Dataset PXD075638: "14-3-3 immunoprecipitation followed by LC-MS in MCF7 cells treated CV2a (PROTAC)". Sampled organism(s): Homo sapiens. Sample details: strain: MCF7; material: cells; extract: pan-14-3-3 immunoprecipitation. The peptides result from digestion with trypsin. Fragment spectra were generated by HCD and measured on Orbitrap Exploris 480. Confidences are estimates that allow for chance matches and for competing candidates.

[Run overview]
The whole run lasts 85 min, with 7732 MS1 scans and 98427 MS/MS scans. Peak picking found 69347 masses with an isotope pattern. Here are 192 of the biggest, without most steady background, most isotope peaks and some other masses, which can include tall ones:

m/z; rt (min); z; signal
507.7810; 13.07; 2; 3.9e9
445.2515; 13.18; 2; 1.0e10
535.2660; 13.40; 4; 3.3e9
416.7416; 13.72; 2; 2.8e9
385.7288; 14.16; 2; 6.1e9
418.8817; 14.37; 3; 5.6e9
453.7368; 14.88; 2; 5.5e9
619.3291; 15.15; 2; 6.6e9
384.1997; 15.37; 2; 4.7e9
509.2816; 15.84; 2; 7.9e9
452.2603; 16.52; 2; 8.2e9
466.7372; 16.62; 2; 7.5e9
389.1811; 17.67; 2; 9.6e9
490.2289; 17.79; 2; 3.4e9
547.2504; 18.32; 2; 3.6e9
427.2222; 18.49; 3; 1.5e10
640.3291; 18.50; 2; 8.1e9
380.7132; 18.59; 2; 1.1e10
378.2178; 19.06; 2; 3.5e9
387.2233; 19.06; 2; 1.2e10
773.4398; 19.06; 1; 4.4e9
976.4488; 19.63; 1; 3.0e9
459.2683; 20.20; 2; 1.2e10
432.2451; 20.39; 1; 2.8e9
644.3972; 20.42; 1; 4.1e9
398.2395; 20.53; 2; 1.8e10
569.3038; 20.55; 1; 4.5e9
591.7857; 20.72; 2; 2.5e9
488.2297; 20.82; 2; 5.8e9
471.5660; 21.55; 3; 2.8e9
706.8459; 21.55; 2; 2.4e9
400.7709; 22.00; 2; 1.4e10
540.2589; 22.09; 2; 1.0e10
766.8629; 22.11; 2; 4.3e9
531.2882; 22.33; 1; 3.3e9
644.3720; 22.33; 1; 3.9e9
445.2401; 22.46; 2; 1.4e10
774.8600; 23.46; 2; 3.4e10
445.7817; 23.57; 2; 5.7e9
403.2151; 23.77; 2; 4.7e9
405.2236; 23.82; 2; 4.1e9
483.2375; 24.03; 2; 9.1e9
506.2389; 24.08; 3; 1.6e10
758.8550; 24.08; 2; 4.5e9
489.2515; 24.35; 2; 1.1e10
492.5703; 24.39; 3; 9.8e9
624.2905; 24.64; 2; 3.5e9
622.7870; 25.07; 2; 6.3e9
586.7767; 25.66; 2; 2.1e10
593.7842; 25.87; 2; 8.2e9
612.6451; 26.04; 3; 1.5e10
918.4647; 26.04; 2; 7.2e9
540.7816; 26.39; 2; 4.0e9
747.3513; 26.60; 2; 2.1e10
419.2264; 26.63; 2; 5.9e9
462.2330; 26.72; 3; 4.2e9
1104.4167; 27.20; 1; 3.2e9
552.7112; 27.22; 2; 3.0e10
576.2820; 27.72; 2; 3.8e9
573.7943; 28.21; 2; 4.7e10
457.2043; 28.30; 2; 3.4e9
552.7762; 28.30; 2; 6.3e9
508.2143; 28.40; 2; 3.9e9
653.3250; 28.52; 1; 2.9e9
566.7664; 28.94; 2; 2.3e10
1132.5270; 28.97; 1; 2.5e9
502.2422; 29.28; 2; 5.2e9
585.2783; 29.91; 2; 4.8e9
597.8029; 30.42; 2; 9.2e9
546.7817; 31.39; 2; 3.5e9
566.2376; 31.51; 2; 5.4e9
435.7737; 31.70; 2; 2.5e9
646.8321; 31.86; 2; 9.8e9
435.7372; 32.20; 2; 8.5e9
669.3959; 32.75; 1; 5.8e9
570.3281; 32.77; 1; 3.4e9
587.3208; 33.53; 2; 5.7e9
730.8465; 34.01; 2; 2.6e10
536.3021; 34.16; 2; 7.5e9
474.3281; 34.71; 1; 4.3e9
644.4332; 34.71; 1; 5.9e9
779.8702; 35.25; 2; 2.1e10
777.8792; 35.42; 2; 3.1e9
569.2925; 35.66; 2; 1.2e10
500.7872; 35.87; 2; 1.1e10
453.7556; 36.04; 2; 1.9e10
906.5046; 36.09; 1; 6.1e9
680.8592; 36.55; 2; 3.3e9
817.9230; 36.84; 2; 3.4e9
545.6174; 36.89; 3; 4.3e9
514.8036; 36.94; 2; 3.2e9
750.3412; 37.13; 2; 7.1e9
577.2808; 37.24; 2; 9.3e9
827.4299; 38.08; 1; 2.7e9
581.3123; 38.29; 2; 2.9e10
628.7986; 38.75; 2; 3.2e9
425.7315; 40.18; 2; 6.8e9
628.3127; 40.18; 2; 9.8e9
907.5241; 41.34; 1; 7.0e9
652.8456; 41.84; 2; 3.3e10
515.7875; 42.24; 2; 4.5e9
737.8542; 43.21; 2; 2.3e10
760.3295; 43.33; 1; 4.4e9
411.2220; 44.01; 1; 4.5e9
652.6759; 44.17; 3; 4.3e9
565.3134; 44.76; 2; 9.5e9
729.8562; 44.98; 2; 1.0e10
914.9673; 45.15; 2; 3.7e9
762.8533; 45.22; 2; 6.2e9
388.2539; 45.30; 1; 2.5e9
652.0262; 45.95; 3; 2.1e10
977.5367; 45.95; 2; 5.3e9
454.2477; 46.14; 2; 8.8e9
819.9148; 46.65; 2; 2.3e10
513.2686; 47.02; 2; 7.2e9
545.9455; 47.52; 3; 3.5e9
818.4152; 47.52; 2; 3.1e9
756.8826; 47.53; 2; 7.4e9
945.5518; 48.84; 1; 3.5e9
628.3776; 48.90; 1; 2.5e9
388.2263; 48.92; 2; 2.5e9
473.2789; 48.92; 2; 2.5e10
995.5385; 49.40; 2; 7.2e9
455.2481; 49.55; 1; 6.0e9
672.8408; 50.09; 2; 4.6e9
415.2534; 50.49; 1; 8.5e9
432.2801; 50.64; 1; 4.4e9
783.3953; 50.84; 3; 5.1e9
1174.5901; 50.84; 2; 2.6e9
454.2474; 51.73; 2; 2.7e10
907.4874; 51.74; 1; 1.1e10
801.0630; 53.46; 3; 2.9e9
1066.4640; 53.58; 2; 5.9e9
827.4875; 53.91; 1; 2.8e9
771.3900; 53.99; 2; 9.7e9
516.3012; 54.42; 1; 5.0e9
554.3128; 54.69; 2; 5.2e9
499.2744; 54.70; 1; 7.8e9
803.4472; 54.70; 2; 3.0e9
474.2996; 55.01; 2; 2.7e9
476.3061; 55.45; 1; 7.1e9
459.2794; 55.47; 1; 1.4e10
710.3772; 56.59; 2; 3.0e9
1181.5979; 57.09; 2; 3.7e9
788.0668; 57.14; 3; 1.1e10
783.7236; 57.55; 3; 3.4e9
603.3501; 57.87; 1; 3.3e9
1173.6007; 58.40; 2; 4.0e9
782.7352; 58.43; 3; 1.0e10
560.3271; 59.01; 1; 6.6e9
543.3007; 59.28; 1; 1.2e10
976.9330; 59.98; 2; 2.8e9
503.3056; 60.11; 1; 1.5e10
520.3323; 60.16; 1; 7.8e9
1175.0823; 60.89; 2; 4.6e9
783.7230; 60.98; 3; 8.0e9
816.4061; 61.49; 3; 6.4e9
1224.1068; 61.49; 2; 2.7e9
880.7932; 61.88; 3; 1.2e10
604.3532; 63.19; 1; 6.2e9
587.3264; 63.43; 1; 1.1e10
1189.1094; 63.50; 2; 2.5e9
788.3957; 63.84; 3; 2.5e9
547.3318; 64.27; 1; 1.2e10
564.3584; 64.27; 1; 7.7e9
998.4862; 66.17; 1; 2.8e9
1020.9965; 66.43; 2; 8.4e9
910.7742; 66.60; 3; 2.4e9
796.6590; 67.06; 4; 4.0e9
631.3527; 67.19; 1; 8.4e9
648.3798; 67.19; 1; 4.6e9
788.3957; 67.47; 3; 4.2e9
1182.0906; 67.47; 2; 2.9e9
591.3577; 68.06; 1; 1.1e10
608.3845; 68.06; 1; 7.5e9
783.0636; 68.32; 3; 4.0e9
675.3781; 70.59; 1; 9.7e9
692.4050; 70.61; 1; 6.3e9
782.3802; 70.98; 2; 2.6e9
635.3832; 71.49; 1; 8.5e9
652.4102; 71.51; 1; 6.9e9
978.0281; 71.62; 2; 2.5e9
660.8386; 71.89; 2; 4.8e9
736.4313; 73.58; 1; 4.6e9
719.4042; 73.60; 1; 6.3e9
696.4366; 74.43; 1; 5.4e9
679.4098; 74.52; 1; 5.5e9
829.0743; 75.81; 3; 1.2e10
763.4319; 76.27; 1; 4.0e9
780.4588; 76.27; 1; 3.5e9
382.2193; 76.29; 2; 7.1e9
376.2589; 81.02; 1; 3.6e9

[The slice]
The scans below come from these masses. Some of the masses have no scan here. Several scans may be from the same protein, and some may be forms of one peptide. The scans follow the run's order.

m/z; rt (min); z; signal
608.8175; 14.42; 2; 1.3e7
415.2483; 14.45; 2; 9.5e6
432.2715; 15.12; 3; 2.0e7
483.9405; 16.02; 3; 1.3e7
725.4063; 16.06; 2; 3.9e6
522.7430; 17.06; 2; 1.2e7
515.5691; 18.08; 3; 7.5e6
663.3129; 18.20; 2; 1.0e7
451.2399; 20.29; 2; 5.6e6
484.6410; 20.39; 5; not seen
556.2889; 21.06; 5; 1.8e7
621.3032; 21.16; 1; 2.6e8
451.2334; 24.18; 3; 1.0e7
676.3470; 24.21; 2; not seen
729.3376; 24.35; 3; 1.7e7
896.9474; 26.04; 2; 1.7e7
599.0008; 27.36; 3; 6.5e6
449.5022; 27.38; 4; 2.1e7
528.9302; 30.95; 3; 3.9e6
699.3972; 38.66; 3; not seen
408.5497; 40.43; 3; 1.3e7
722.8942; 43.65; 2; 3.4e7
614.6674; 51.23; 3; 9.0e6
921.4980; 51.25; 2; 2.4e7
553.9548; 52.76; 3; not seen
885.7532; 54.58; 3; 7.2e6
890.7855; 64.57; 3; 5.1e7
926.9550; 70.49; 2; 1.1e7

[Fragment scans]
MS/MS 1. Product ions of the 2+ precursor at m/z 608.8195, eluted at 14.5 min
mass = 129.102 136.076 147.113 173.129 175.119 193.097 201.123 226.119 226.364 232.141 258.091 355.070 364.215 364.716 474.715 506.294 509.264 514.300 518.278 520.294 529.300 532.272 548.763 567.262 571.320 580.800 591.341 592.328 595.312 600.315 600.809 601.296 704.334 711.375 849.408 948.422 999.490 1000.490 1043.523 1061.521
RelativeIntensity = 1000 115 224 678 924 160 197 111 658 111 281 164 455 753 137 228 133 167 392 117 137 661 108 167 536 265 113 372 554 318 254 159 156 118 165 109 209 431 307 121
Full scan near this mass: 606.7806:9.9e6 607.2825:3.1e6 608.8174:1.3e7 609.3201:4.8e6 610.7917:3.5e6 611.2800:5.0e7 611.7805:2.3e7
Peak identities: no assignments
Likeliest peptide: unidentified

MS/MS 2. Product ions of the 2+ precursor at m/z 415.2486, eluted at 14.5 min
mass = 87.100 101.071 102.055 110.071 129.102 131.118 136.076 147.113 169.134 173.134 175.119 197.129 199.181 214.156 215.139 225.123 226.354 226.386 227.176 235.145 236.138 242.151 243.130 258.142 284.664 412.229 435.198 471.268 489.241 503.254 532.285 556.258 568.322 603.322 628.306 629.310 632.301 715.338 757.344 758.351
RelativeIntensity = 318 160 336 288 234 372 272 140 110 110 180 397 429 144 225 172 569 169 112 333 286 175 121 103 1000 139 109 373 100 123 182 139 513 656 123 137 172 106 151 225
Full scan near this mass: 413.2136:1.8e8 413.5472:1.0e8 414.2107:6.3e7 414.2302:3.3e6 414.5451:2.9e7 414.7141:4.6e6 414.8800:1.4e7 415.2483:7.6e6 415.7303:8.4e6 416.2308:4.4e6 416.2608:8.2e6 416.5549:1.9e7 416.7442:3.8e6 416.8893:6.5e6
Peak identities: 101.07 is imm. Q; 175.12 is y(1); 199.18 is a(2); 227.18 is b(2); 532.29 is y(5); 603.32 is y(6)
Likeliest peptide: LLAASQAR (confidence 90%)
Protein: Periplakin (PPL, O60437)

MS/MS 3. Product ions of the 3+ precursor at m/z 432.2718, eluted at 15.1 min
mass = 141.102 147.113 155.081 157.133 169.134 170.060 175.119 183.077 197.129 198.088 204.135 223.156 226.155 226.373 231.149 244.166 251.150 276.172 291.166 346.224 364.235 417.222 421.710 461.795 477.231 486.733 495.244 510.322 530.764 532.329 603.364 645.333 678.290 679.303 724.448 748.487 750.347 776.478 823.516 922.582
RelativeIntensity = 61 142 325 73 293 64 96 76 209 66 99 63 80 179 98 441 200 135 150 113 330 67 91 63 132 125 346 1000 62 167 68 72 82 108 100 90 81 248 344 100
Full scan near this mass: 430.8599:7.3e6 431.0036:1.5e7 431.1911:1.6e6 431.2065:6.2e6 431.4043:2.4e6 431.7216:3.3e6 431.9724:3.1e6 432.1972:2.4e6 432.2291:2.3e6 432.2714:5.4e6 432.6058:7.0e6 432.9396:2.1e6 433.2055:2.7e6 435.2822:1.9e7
Peak identities: 147.11 is y(1); 226.16 is y(2)-H2O; 244.17 is y(2); 276.17 is b(2); 461.80 is y(8) 2+; 510.32 is y(9) 2+; 724.45 is y(6); 823.52 is y(7); 922.58 is y(8)
Likeliest peptide: FKPVVQRPVPK (confidence 99%)
Protein: Protein cordon-bleu (COBL, O75128)

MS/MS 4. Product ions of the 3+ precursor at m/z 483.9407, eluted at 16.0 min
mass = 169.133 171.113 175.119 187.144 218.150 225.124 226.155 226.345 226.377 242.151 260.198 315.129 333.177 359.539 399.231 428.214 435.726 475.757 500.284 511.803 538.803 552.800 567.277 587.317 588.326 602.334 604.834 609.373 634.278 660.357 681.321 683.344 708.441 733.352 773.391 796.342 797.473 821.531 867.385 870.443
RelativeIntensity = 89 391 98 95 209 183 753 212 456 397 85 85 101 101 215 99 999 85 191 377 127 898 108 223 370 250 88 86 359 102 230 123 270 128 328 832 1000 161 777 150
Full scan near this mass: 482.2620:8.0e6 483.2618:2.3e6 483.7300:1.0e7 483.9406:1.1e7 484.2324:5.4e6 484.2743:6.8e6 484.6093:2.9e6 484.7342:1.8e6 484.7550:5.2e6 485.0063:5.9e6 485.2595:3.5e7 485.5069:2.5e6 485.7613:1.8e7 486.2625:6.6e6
Peak identities: 225.12 is b(2)-NH3; 242.15 is b(2); 399.23 is y(7) 2+; 428.21 is b(4); 500.28 is y(4); 511.80 is y(9) 2+; 587.32 is y(5); 588.33 is b(11) 2+; 604.83 is y(11) 2+; 660.36 is y(12)-NH3 2+
Likeliest peptide: LQADPKPISPQQK (confidence 99%)
Protein: Protein cordon-bleu (COBL, O75128)
Probable second peptide in the scan: VADNSFDAK/2 at m/z 483.73, with 171.11 is b(2); 218.15 is y(2); 333.18 is y(3); 567.28 is y(5); 681.32 is y(6); 867.39 is y(8)

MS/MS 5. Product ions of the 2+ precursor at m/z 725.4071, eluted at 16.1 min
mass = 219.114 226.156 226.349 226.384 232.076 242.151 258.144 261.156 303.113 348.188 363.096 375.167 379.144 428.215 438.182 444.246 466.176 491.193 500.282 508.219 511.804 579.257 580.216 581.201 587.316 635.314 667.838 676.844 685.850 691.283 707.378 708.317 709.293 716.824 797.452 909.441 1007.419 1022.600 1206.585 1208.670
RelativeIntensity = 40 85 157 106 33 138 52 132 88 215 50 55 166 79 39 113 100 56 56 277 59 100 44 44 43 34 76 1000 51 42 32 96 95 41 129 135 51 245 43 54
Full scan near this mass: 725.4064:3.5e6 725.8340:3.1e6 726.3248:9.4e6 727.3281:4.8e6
The same neutral mass as scan 4, at another charge and at about the same time. Recurring here: scan 4's b(2), b(4), y(4), y(5) and y(9) 2+.
Peak identities: 242.15 is b(2); 258.14 is y(2)-NH3; 428.22 is b(4); 500.28 is y(4); 511.80 is y(9) 2+; 587.32 is y(5); 797.45 is y(7); 1022.60 is y(9); 1208.67 is y(11)
Likeliest peptide: LQADPKPISPQQK (confidence 90%)
Protein: Protein cordon-bleu (COBL, O75128)

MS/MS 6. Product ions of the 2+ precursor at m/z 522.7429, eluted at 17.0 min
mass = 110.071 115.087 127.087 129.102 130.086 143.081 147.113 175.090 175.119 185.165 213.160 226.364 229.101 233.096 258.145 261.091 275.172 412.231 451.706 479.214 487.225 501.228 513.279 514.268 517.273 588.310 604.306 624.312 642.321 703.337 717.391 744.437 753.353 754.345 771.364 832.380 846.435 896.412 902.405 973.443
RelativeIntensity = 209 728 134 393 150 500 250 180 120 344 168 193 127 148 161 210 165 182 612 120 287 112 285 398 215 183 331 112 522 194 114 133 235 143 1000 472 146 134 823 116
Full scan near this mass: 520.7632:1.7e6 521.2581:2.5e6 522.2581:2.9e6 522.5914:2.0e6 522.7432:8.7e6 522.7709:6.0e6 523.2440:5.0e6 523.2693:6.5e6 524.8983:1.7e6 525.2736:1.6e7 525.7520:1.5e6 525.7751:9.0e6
Peak identities: 110.07 is imm. H; 115.09 is a(2); 129.10 is y(1)-H2O; 130.09 is y(1)-NH3; 143.08 is b(2); 147.11 is y(1); 233.10 is internal ME-CO; 258.15 is y(2)-NH3; 261.09 is internal ME; 275.17 is y(2); 412.23 is y(3); 451.71 is y(7) 2+; 487.23 is y(8) 2+; 513.28 is y(4); 624.31 is y(5)-H2O; 642.32 is y(5); 753.35 is y(6)-H2O; 754.35 is y(6)-NH3; 771.36 is y(6); 902.41 is y(7); 973.44 is y(8)
Likeliest peptide: AAMEETHQK (confidence 99%)
Protein: Myosin phosphatase Rho-interacting protein (MPRIP, Q6WCQ1)

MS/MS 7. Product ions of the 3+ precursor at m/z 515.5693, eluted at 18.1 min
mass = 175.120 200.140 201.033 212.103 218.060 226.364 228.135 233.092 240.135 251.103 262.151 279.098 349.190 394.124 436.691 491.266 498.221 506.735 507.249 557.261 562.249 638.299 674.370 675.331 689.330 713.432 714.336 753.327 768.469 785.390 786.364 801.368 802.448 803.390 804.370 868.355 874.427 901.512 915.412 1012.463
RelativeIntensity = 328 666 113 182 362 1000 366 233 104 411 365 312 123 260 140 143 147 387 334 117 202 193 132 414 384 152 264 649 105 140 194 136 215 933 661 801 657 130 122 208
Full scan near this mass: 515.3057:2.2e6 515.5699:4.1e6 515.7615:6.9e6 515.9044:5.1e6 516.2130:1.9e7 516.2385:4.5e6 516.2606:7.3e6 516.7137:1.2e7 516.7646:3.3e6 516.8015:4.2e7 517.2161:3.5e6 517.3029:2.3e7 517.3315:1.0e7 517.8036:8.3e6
Peak identities: 175.12 is y(1); 218.06 is b(2); 262.15 is y(2); 498.22 is y(9)-NH3 2+; 506.74 is y(9) 2+; 557.26 is y(10) 2+; 714.34 is y(6); 801.37 is y(7); 915.41 is y(8); 1012.46 is y(9)
Likeliest peptide: GC[+57.0215]LTTPNSPSMHSR (confidence 99%)
Protein: Protein cordon-bleu (COBL, O75128)

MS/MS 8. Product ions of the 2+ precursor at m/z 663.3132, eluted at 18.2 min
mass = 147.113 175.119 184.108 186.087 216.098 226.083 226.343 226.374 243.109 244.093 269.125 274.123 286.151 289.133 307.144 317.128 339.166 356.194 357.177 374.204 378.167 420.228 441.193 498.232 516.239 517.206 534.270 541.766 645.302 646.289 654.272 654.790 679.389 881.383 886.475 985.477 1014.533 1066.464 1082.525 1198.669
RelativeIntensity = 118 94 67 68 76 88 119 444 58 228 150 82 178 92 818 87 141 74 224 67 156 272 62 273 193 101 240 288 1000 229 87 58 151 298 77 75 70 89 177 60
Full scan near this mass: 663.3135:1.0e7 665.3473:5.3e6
Peak identities: 175.12 is y(1); 226.08 is b(2)-NH3; 243.11 is b(2); 541.77 is y(10) 2+; 985.48 is y(9); 1082.53 is y(10)
Likeliest peptide: NQPPTMGMGHVR at M+1 (confidence 45%); or N[+0.9840]QPPTMGMGHVR (confidence 10%); or another sequence or form (confidence 45%)
Either deamidation, or the instrument picked a heavier isotope.
Protein: Protein cordon-bleu (COBL, O75128), if the peptide is right

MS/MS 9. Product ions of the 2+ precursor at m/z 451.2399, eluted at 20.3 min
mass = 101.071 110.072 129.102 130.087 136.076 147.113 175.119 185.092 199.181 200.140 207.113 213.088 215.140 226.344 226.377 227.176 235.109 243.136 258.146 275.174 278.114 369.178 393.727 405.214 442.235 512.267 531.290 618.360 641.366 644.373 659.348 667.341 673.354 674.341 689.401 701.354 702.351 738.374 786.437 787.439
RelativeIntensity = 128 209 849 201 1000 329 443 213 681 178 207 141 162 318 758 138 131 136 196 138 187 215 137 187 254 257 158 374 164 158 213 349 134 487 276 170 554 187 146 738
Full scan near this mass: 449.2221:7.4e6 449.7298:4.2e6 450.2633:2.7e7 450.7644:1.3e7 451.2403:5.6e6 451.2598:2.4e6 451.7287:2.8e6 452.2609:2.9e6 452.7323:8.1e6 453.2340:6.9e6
Peak identities: 175.12 is y(1); 185.09 is a(2); 213.09 is b(2); 393.73 is y(8) 2+; 442.24 is parent-H2O 2+; 618.36 is y(6); 689.40 is y(7); 786.44 is y(8)
Likeliest peptide: DPAGSSVIR (confidence 99%)
Protein: Rho GTPase-activating protein SYDE2 (SYDE2, Q5VT97)

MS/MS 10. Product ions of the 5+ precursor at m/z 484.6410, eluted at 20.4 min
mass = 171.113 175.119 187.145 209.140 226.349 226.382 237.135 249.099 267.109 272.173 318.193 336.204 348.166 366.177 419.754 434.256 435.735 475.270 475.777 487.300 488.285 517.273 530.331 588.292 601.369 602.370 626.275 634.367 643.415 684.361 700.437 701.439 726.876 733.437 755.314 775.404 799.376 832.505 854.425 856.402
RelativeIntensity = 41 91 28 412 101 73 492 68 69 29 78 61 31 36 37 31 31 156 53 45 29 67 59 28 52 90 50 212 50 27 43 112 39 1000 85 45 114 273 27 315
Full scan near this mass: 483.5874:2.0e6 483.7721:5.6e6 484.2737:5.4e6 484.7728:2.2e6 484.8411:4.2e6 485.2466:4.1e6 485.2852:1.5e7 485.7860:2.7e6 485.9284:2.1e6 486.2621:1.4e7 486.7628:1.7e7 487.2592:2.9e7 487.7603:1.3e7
Peak identities: 175.12 is y(1); 434.26 is y(7) 2+; 517.27 is y(15) 3+; 530.33 is y(4); 643.42 is y(5); 726.88 is y(14) 2+; 775.40 is y(15) 2+
Likeliest peptide: APGHGEPSHPPGGSGTESHILLER (confidence 90%)
Protein: Protein cordon-bleu (COBL, O75128)
Probable second peptide in the scan: HVVFIAQR/2 at m/z 485.29, with 237.14 is b(2); 336.20 is b(3); 487.30 is y(4); 634.37 is y(5); 733.44 is y(6); 832.51 is y(7)

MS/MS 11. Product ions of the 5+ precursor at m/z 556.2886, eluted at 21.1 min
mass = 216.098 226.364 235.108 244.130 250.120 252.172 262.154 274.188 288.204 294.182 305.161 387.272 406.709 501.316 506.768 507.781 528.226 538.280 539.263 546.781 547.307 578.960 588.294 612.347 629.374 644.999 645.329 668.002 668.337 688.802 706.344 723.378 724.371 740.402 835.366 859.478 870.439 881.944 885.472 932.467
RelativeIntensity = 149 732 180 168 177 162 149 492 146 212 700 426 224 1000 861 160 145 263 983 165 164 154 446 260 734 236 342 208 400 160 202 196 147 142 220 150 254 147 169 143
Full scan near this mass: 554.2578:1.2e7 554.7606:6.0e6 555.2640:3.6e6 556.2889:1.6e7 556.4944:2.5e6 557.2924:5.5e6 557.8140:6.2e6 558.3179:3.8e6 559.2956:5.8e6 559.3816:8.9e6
Peak identities: 244.13 is b(3); 274.19 is y(2); 387.27 is y(3); 501.32 is y(4); 588.29 is b(17) 3+; 612.35 is y(5)-NH3; 629.37 is y(5); 645.00 is b(19) 3+; 645.33 is b(19) 3+ isotope; 740.40 is y(6)-NH3; 881.94 is b(17) 2+; 932.47 is b(9)
Likeliest peptide: AATLHVHSDQKPPHDGALGSQQNLVR at M+1 (confidence 65%); or AATLHVHSDQKPPHDGALGSQ[+0.9840]QNLVR (confidence 15%); or AATLHVHSDQ[+0.9840]KPPHDGALGSQQNLVR (confidence 10%)
Either deamidation, or the instrument picked a heavier isotope.
Protein: Protein cordon-bleu (COBL, O75128)

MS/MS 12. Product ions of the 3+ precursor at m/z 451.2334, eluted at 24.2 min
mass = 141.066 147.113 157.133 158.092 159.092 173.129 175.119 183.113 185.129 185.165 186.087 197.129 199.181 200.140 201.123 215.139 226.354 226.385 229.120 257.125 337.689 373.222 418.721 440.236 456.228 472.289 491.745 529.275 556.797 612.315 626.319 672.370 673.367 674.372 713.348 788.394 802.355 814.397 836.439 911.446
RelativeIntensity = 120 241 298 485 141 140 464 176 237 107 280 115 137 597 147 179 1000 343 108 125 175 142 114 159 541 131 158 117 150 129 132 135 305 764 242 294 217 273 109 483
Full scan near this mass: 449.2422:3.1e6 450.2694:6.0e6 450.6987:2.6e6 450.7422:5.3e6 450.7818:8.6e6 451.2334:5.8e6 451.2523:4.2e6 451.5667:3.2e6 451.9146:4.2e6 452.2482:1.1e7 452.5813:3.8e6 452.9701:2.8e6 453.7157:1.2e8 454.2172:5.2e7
Peak identities: 158.09 is a(2); 159.09 is imm. W; 175.12 is y(1); 186.09 is b(2); 257.13 is b(3); 440.24 is y(3); 456.23 is y(7) 2+; 491.75 is y(8) 2+; 626.32 is y(4); 713.35 is y(5); 814.40 is y(6); 911.45 is y(7)
Likeliest peptide: NAALAPTSWHQR (confidence 99%)
Protein: Protein cordon-bleu (COBL, O75128)

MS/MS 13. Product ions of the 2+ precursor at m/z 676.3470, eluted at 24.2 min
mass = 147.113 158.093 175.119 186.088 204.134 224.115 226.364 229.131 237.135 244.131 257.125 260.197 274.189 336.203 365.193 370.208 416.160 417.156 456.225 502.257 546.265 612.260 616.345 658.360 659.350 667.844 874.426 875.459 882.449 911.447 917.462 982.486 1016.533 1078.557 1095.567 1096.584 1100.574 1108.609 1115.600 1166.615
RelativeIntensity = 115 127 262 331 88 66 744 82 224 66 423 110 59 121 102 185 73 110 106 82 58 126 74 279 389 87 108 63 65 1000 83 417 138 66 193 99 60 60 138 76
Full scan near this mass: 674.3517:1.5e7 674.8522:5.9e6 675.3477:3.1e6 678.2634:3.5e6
The same neutral mass as scan 12, in a different charge state and at about the same time. The peaks in common include scan 12's b(2), b(3), y(1), y(7) and y(7) 2+.
Peak identities: 158.09 is a(2); 175.12 is y(1); 186.09 is b(2); 229.13 is a(3); 257.13 is b(3); 370.21 is b(4); 456.23 is y(7) 2+; 911.45 is y(7); 982.49 is y(8); 1095.57 is y(9); 1166.62 is y(10)
Likeliest peptide: NAALAPTSWHQR (confidence 90%)
Protein: Protein cordon-bleu (COBL, O75128)

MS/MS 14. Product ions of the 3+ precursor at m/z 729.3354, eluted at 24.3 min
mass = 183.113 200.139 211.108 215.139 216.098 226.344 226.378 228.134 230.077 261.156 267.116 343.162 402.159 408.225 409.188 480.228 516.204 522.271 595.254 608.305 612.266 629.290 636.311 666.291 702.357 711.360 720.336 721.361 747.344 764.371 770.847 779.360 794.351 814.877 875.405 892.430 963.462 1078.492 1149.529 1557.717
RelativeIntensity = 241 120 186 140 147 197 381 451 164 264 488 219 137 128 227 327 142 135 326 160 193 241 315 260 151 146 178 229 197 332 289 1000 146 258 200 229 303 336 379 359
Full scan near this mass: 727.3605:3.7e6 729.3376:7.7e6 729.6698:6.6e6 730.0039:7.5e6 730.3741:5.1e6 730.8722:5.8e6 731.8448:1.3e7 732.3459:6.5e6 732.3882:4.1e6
Peak identities: no assignments
Likeliest peptide: no reliable match

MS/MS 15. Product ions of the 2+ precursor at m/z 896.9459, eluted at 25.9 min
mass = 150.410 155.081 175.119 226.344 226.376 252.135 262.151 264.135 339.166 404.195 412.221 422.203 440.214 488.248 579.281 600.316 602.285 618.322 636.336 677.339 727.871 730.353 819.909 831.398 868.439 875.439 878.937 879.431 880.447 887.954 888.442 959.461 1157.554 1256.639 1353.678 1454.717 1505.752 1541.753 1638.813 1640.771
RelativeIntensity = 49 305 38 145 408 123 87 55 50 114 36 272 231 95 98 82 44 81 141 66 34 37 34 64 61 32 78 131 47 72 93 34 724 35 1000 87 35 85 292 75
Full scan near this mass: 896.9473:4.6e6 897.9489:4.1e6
Peak identities: 155.08 is b(2); 175.12 is y(1); 252.14 is b(3); 262.15 is y(2); 339.17 is b(4); 412.22 is a(5); 422.20 is b(5)-H2O; 440.21 is b(5); 488.25 is y(4); 579.28 is y(10) 2+; 602.29 is y(5); 618.32 is b(7)-H2O; 636.34 is b(7); 677.34 is y(12) 2+; 727.87 is y(13) 2+; 730.35 is y(6); 819.91 is y(15) 2+; 831.40 is y(7); 868.44 is y(16) 2+; 887.95 is parent-H2O 2+; 888.44 is parent-NH3 2+; 959.46 is y(8); 1157.55 is y(10); 1256.64 is y(11); 1353.68 is y(12); 1454.72 is y(13); 1541.75 is y(14); 1638.81 is y(15)
Likeliest peptide: GPPSTPVPTQTQNPESR (confidence 99%)
Protein: Protein cordon-bleu (COBL, O75128)

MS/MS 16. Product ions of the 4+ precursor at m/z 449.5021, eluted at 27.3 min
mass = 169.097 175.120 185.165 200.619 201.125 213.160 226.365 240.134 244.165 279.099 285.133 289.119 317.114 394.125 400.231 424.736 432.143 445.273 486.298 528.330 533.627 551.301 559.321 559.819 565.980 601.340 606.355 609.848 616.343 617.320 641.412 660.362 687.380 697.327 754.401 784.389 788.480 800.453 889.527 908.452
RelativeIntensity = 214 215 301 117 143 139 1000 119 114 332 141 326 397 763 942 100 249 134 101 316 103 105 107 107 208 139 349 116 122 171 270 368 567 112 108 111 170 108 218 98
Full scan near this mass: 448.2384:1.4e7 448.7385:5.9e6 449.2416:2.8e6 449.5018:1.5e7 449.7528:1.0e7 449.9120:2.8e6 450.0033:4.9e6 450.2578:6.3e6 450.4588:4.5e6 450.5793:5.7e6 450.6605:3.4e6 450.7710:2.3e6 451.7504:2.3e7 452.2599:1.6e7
Peak identities: 175.12 is y(1); 200.62 is y(3) 2+; 240.13 is internal PAA; 400.23 is y(3); 424.74 is y(15) 4+; 445.27 is y(7) 2+; 528.33 is y(4); 533.63 is y(14) 3+; 559.32 is y(9) 2+; 559.82 is y(9) 2+ isotope; 565.98 is y(15) 3+; 601.34 is y(10)-NH3 2+; 609.85 is y(10) 2+; 641.41 is y(5); 788.48 is y(6); 889.53 is y(7)
Likeliest peptide: VPAAHTTEVTFLKPQR (confidence 99%)
Protein: Protein cordon-bleu (COBL, O75128)

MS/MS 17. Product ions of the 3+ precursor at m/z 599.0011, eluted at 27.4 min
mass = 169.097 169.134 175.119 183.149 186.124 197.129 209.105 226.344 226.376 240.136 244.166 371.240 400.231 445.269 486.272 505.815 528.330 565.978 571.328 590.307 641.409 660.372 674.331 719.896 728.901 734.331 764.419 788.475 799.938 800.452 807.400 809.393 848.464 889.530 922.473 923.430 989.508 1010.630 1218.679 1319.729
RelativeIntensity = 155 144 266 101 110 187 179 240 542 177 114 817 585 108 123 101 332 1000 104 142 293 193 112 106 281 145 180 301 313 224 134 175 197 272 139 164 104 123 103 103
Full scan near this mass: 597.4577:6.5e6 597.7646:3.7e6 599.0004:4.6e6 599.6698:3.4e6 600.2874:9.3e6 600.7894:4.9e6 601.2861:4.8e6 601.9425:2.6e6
The same neutral mass as scan 16, in a different charge state and at about the same time. Recurring here: that scan's y(1), y(3), y(4), y(5), y(6), y(7), y(7) 2+ and y(15) 3+.
Peak identities: 169.10 is internal PA; 169.13 is a(2); 175.12 is y(1); 197.13 is b(2); 209.11 is internal AH; 240.14 is internal PAA; 400.23 is y(3); 445.27 is y(7) 2+; 528.33 is y(4); 565.98 is y(15) 3+; 641.41 is y(5); 660.37 is y(11) 2+; 719.90 is y(12)-H2O 2+; 728.90 is y(12) 2+; 764.42 is y(13) 2+; 788.48 is y(6); 799.94 is y(14) 2+; 807.40 is b(8); 848.46 is y(15) 2+; 889.53 is y(7); 989.51 is b(10)-H2O; 1218.68 is y(10); 1319.73 is y(11)
Likeliest peptide: VPAAHTTEVTFLKPQR (confidence 99%)
Protein: Protein cordon-bleu (COBL, O75128)

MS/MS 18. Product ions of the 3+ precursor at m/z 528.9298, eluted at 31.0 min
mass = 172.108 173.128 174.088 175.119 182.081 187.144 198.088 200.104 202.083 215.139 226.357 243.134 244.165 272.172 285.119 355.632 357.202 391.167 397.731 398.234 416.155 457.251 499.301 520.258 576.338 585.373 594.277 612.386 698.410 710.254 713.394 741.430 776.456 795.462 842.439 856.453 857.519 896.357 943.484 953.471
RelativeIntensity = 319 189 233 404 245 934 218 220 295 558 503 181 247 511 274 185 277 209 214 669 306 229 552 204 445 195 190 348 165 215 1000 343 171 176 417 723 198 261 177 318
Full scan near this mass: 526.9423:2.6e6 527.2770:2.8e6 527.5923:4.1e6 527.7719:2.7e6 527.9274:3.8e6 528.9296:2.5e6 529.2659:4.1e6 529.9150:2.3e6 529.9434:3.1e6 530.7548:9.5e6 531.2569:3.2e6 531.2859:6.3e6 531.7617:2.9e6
Peak identities: 355.63 is b(5) 2+; 576.34 is y(6); 710.25 is b(5); 776.46 is y(8); 857.52 is y(9)-H2O; 896.36 is b(7)
Likeliest peptide: C[+57.0215]YDRDVSLSTGAIK (confidence 90%)
Protein: Protein cordon-bleu (COBL, O75128)

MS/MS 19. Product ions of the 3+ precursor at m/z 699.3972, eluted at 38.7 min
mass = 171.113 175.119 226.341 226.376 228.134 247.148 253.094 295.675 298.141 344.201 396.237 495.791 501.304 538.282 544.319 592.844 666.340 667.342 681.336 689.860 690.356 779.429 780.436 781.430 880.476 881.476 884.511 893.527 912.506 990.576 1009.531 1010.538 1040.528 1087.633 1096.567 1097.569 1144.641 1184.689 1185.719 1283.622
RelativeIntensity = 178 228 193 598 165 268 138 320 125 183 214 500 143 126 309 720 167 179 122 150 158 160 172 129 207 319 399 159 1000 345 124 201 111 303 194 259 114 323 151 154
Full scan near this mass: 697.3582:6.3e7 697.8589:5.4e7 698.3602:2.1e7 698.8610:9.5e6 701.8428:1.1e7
Peak identities: 175.12 is y(1); 247.15 is b(5) 2+; 295.68 is b(6) 2+; 344.20 is b(7) 2+; 396.24 is b(4); 495.79 is y(9) 2+; 544.32 is y(10) 2+; 592.84 is y(11) 2+; 884.51 is a(9); 893.53 is y(8); 912.51 is b(9); 990.58 is y(9); 1087.63 is y(10); 1184.69 is y(11)
Likeliest peptide: RAPAPPPPQPPPPSPLIPNR (confidence 90%)
Protein: Protein cordon-bleu (COBL, O75128)

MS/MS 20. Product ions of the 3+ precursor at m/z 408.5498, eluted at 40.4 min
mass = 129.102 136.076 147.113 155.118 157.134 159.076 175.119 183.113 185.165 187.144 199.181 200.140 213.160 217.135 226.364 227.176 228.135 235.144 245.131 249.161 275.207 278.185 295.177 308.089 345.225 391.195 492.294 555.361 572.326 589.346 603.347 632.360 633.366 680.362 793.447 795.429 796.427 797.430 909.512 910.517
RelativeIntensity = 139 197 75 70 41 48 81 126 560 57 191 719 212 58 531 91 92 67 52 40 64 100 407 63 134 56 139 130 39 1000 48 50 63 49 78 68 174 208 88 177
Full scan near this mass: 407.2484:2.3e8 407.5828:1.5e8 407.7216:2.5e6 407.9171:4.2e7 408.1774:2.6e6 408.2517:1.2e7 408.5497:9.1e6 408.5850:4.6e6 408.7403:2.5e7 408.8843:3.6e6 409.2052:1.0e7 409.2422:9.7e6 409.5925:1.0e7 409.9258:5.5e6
Peak identities: 129.10 is y(1)-H2O; 147.11 is y(1); 275.21 is y(2); 680.36 is y(5); 793.45 is y(6)
Likeliest peptide: LDAMLEEFKK (confidence 90%)
Protein: Metal transporter CNNM4 (CNNM4, Q6P4Q7) (or a close relative)

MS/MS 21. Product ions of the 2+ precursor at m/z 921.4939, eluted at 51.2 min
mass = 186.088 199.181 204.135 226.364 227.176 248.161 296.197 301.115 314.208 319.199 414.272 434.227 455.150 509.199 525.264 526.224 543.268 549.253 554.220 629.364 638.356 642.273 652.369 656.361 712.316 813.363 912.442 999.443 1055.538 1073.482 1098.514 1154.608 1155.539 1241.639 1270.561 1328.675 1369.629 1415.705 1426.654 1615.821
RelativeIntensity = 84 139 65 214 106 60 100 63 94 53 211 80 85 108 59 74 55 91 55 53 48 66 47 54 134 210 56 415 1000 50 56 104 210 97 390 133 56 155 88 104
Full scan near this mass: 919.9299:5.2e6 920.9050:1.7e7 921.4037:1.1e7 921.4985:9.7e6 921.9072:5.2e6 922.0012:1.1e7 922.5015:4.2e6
Peak identities: 199.18 is a(2); 204.14 is y(2); 227.18 is b(2); 296.20 is b(3)-H2O; 314.21 is b(3); 414.27 is y(4); 629.36 is y(6); 642.27 is internal PEAESQ; 1055.54 is y(10); 1154.61 is y(11); 1241.64 is y(12); 1328.68 is y(13); 1415.71 is y(14); 1615.82 is y(16)
Likeliest peptide: IISLSSSVPEAESQPIGK (confidence 99%)
Protein: Protein cordon-bleu (COBL, O75128)

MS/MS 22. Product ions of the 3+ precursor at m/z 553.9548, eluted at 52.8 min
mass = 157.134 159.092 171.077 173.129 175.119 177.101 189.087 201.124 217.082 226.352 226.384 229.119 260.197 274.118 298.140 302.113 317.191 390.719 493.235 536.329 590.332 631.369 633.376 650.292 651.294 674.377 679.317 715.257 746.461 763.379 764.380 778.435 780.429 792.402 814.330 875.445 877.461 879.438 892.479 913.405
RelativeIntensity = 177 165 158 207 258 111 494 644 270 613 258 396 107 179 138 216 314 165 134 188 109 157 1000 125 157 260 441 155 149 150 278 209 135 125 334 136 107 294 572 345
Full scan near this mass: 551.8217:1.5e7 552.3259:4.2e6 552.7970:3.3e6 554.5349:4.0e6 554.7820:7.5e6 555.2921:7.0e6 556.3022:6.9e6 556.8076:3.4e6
Peak identities: 175.12 is y(1); 317.19 is y(5) 2+; 536.33 is y(4); 633.38 is y(5); 715.26 is b(6); 746.46 is y(6); 814.33 is b(7); 913.41 is b(8)
Likeliest peptide: VC[+57.0215]C[+57.0215]HGTVVLPTLFR at M+1 (confidence 85%); or another sequence or form (confidence 15%)
Protein: Rho GTPase-activating protein SYDE2 (SYDE2, Q5VT97)

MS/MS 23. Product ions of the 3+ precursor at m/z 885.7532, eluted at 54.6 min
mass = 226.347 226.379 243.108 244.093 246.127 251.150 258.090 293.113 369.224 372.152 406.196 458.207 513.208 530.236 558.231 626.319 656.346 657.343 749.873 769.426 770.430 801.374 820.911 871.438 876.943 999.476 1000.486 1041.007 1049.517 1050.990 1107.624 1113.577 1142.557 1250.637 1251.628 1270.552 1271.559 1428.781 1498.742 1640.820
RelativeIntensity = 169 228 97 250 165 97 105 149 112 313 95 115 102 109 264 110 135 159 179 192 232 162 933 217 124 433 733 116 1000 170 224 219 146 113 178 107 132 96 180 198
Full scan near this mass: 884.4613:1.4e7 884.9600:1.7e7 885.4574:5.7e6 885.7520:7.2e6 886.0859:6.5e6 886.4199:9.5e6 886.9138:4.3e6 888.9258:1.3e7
Peak identities: 244.09 is b(3); 258.09 is internal PC[+57.0215]; 369.22 is y(3); 372.15 is b(4); 458.21 is internal PC[+57.0215]VT; 530.24 is a(5); 558.23 is b(5); 820.91 is y(16) 2+; 871.44 is y(17) 2+; 1041.01 is y(20)-NH3 2+; 1049.52 is y(20) 2+; 1142.56 is y(21) 2+; 1640.82 is y(16)
Likeliest peptide: DGAQWPC[+57.0215]VTPPNNHGEDLAVGAPPR (confidence 90%)
Protein: Protein cordon-bleu (COBL, O75128)

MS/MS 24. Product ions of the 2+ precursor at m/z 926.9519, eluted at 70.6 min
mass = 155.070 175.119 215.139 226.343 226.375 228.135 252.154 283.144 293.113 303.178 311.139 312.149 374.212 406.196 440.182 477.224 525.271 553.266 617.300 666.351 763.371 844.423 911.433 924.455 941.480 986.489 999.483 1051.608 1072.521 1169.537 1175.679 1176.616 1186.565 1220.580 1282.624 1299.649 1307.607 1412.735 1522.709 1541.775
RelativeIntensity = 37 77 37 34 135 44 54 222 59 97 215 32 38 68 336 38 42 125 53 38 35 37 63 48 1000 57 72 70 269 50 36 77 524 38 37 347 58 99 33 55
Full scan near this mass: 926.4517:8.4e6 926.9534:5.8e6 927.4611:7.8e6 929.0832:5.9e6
Peak identities: no assignments
Likeliest peptide: unidentified

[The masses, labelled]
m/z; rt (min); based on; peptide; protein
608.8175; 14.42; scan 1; unlabelled; -
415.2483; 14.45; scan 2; LLAASQAR; PPL
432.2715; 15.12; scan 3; FKPVVQRPVPK; COBL
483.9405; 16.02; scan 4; LQADPKPISPQQK; COBL
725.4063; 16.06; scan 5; LQADPKPISPQQK; COBL
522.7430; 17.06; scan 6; AAMEETHQK; MPRIP
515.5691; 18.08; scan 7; GC[+57.0215]LTTPNSPSMHSR; COBL
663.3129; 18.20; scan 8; NQPPTMGMGHVR at M+1 (only a guess); COBL, if the peptide is right
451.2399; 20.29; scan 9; DPAGSSVIR; SYDE2
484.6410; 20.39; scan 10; APGHGEPSHPPGGSGTESHILLER; COBL
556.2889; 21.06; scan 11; AATLHVHSDQKPPHDGALGSQQNLVR at M+1 (uncertain); COBL
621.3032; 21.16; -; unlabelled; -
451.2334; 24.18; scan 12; NAALAPTSWHQR; COBL
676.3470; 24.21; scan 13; NAALAPTSWHQR; COBL
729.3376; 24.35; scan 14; unlabelled; -
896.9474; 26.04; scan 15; GPPSTPVPTQTQNPESR; COBL
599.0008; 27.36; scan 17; VPAAHTTEVTFLKPQR; COBL
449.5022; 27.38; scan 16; VPAAHTTEVTFLKPQR; COBL
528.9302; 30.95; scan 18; C[+57.0215]YDRDVSLSTGAIK; COBL
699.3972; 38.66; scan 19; RAPAPPPPQPPPPSPLIPNR; COBL
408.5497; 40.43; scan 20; LDAMLEEFKK; CNNM4 (or a close relative)
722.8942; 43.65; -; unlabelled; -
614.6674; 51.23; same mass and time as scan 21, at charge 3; IISLSSSVPEAESQPIGK; COBL
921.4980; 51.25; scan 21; IISLSSSVPEAESQPIGK; COBL
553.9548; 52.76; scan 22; VC[+57.0215]C[+57.0215]HGTVVLPTLFR at M+1; SYDE2
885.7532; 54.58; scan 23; DGAQWPC[+57.0215]VTPPNNHGEDLAVGAPPR; COBL
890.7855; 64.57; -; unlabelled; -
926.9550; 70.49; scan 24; unlabelled; -

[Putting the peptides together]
- Scans 3, 4, 5, 7, 10, 11, 12, 13, 15, 16, 17, 18, 19, 21 and 23: 12 peptides of Protein cordon-bleu (COBL, O75128). These scans cover residues 28-53, 262-275, 334-353, 680-691, 719-732, 749-766, 790-819, 846-861, 927-951, 1043-1066 and 1095-1105 of its 1261 residues. Scan 8 may belong here too.
- Scans 9 and 22: 2 peptides of Rho GTPase-activating protein SYDE2 (SYDE2, Q5VT97). These scans cover residues 160-168 and 758-771 of its 1194 residues.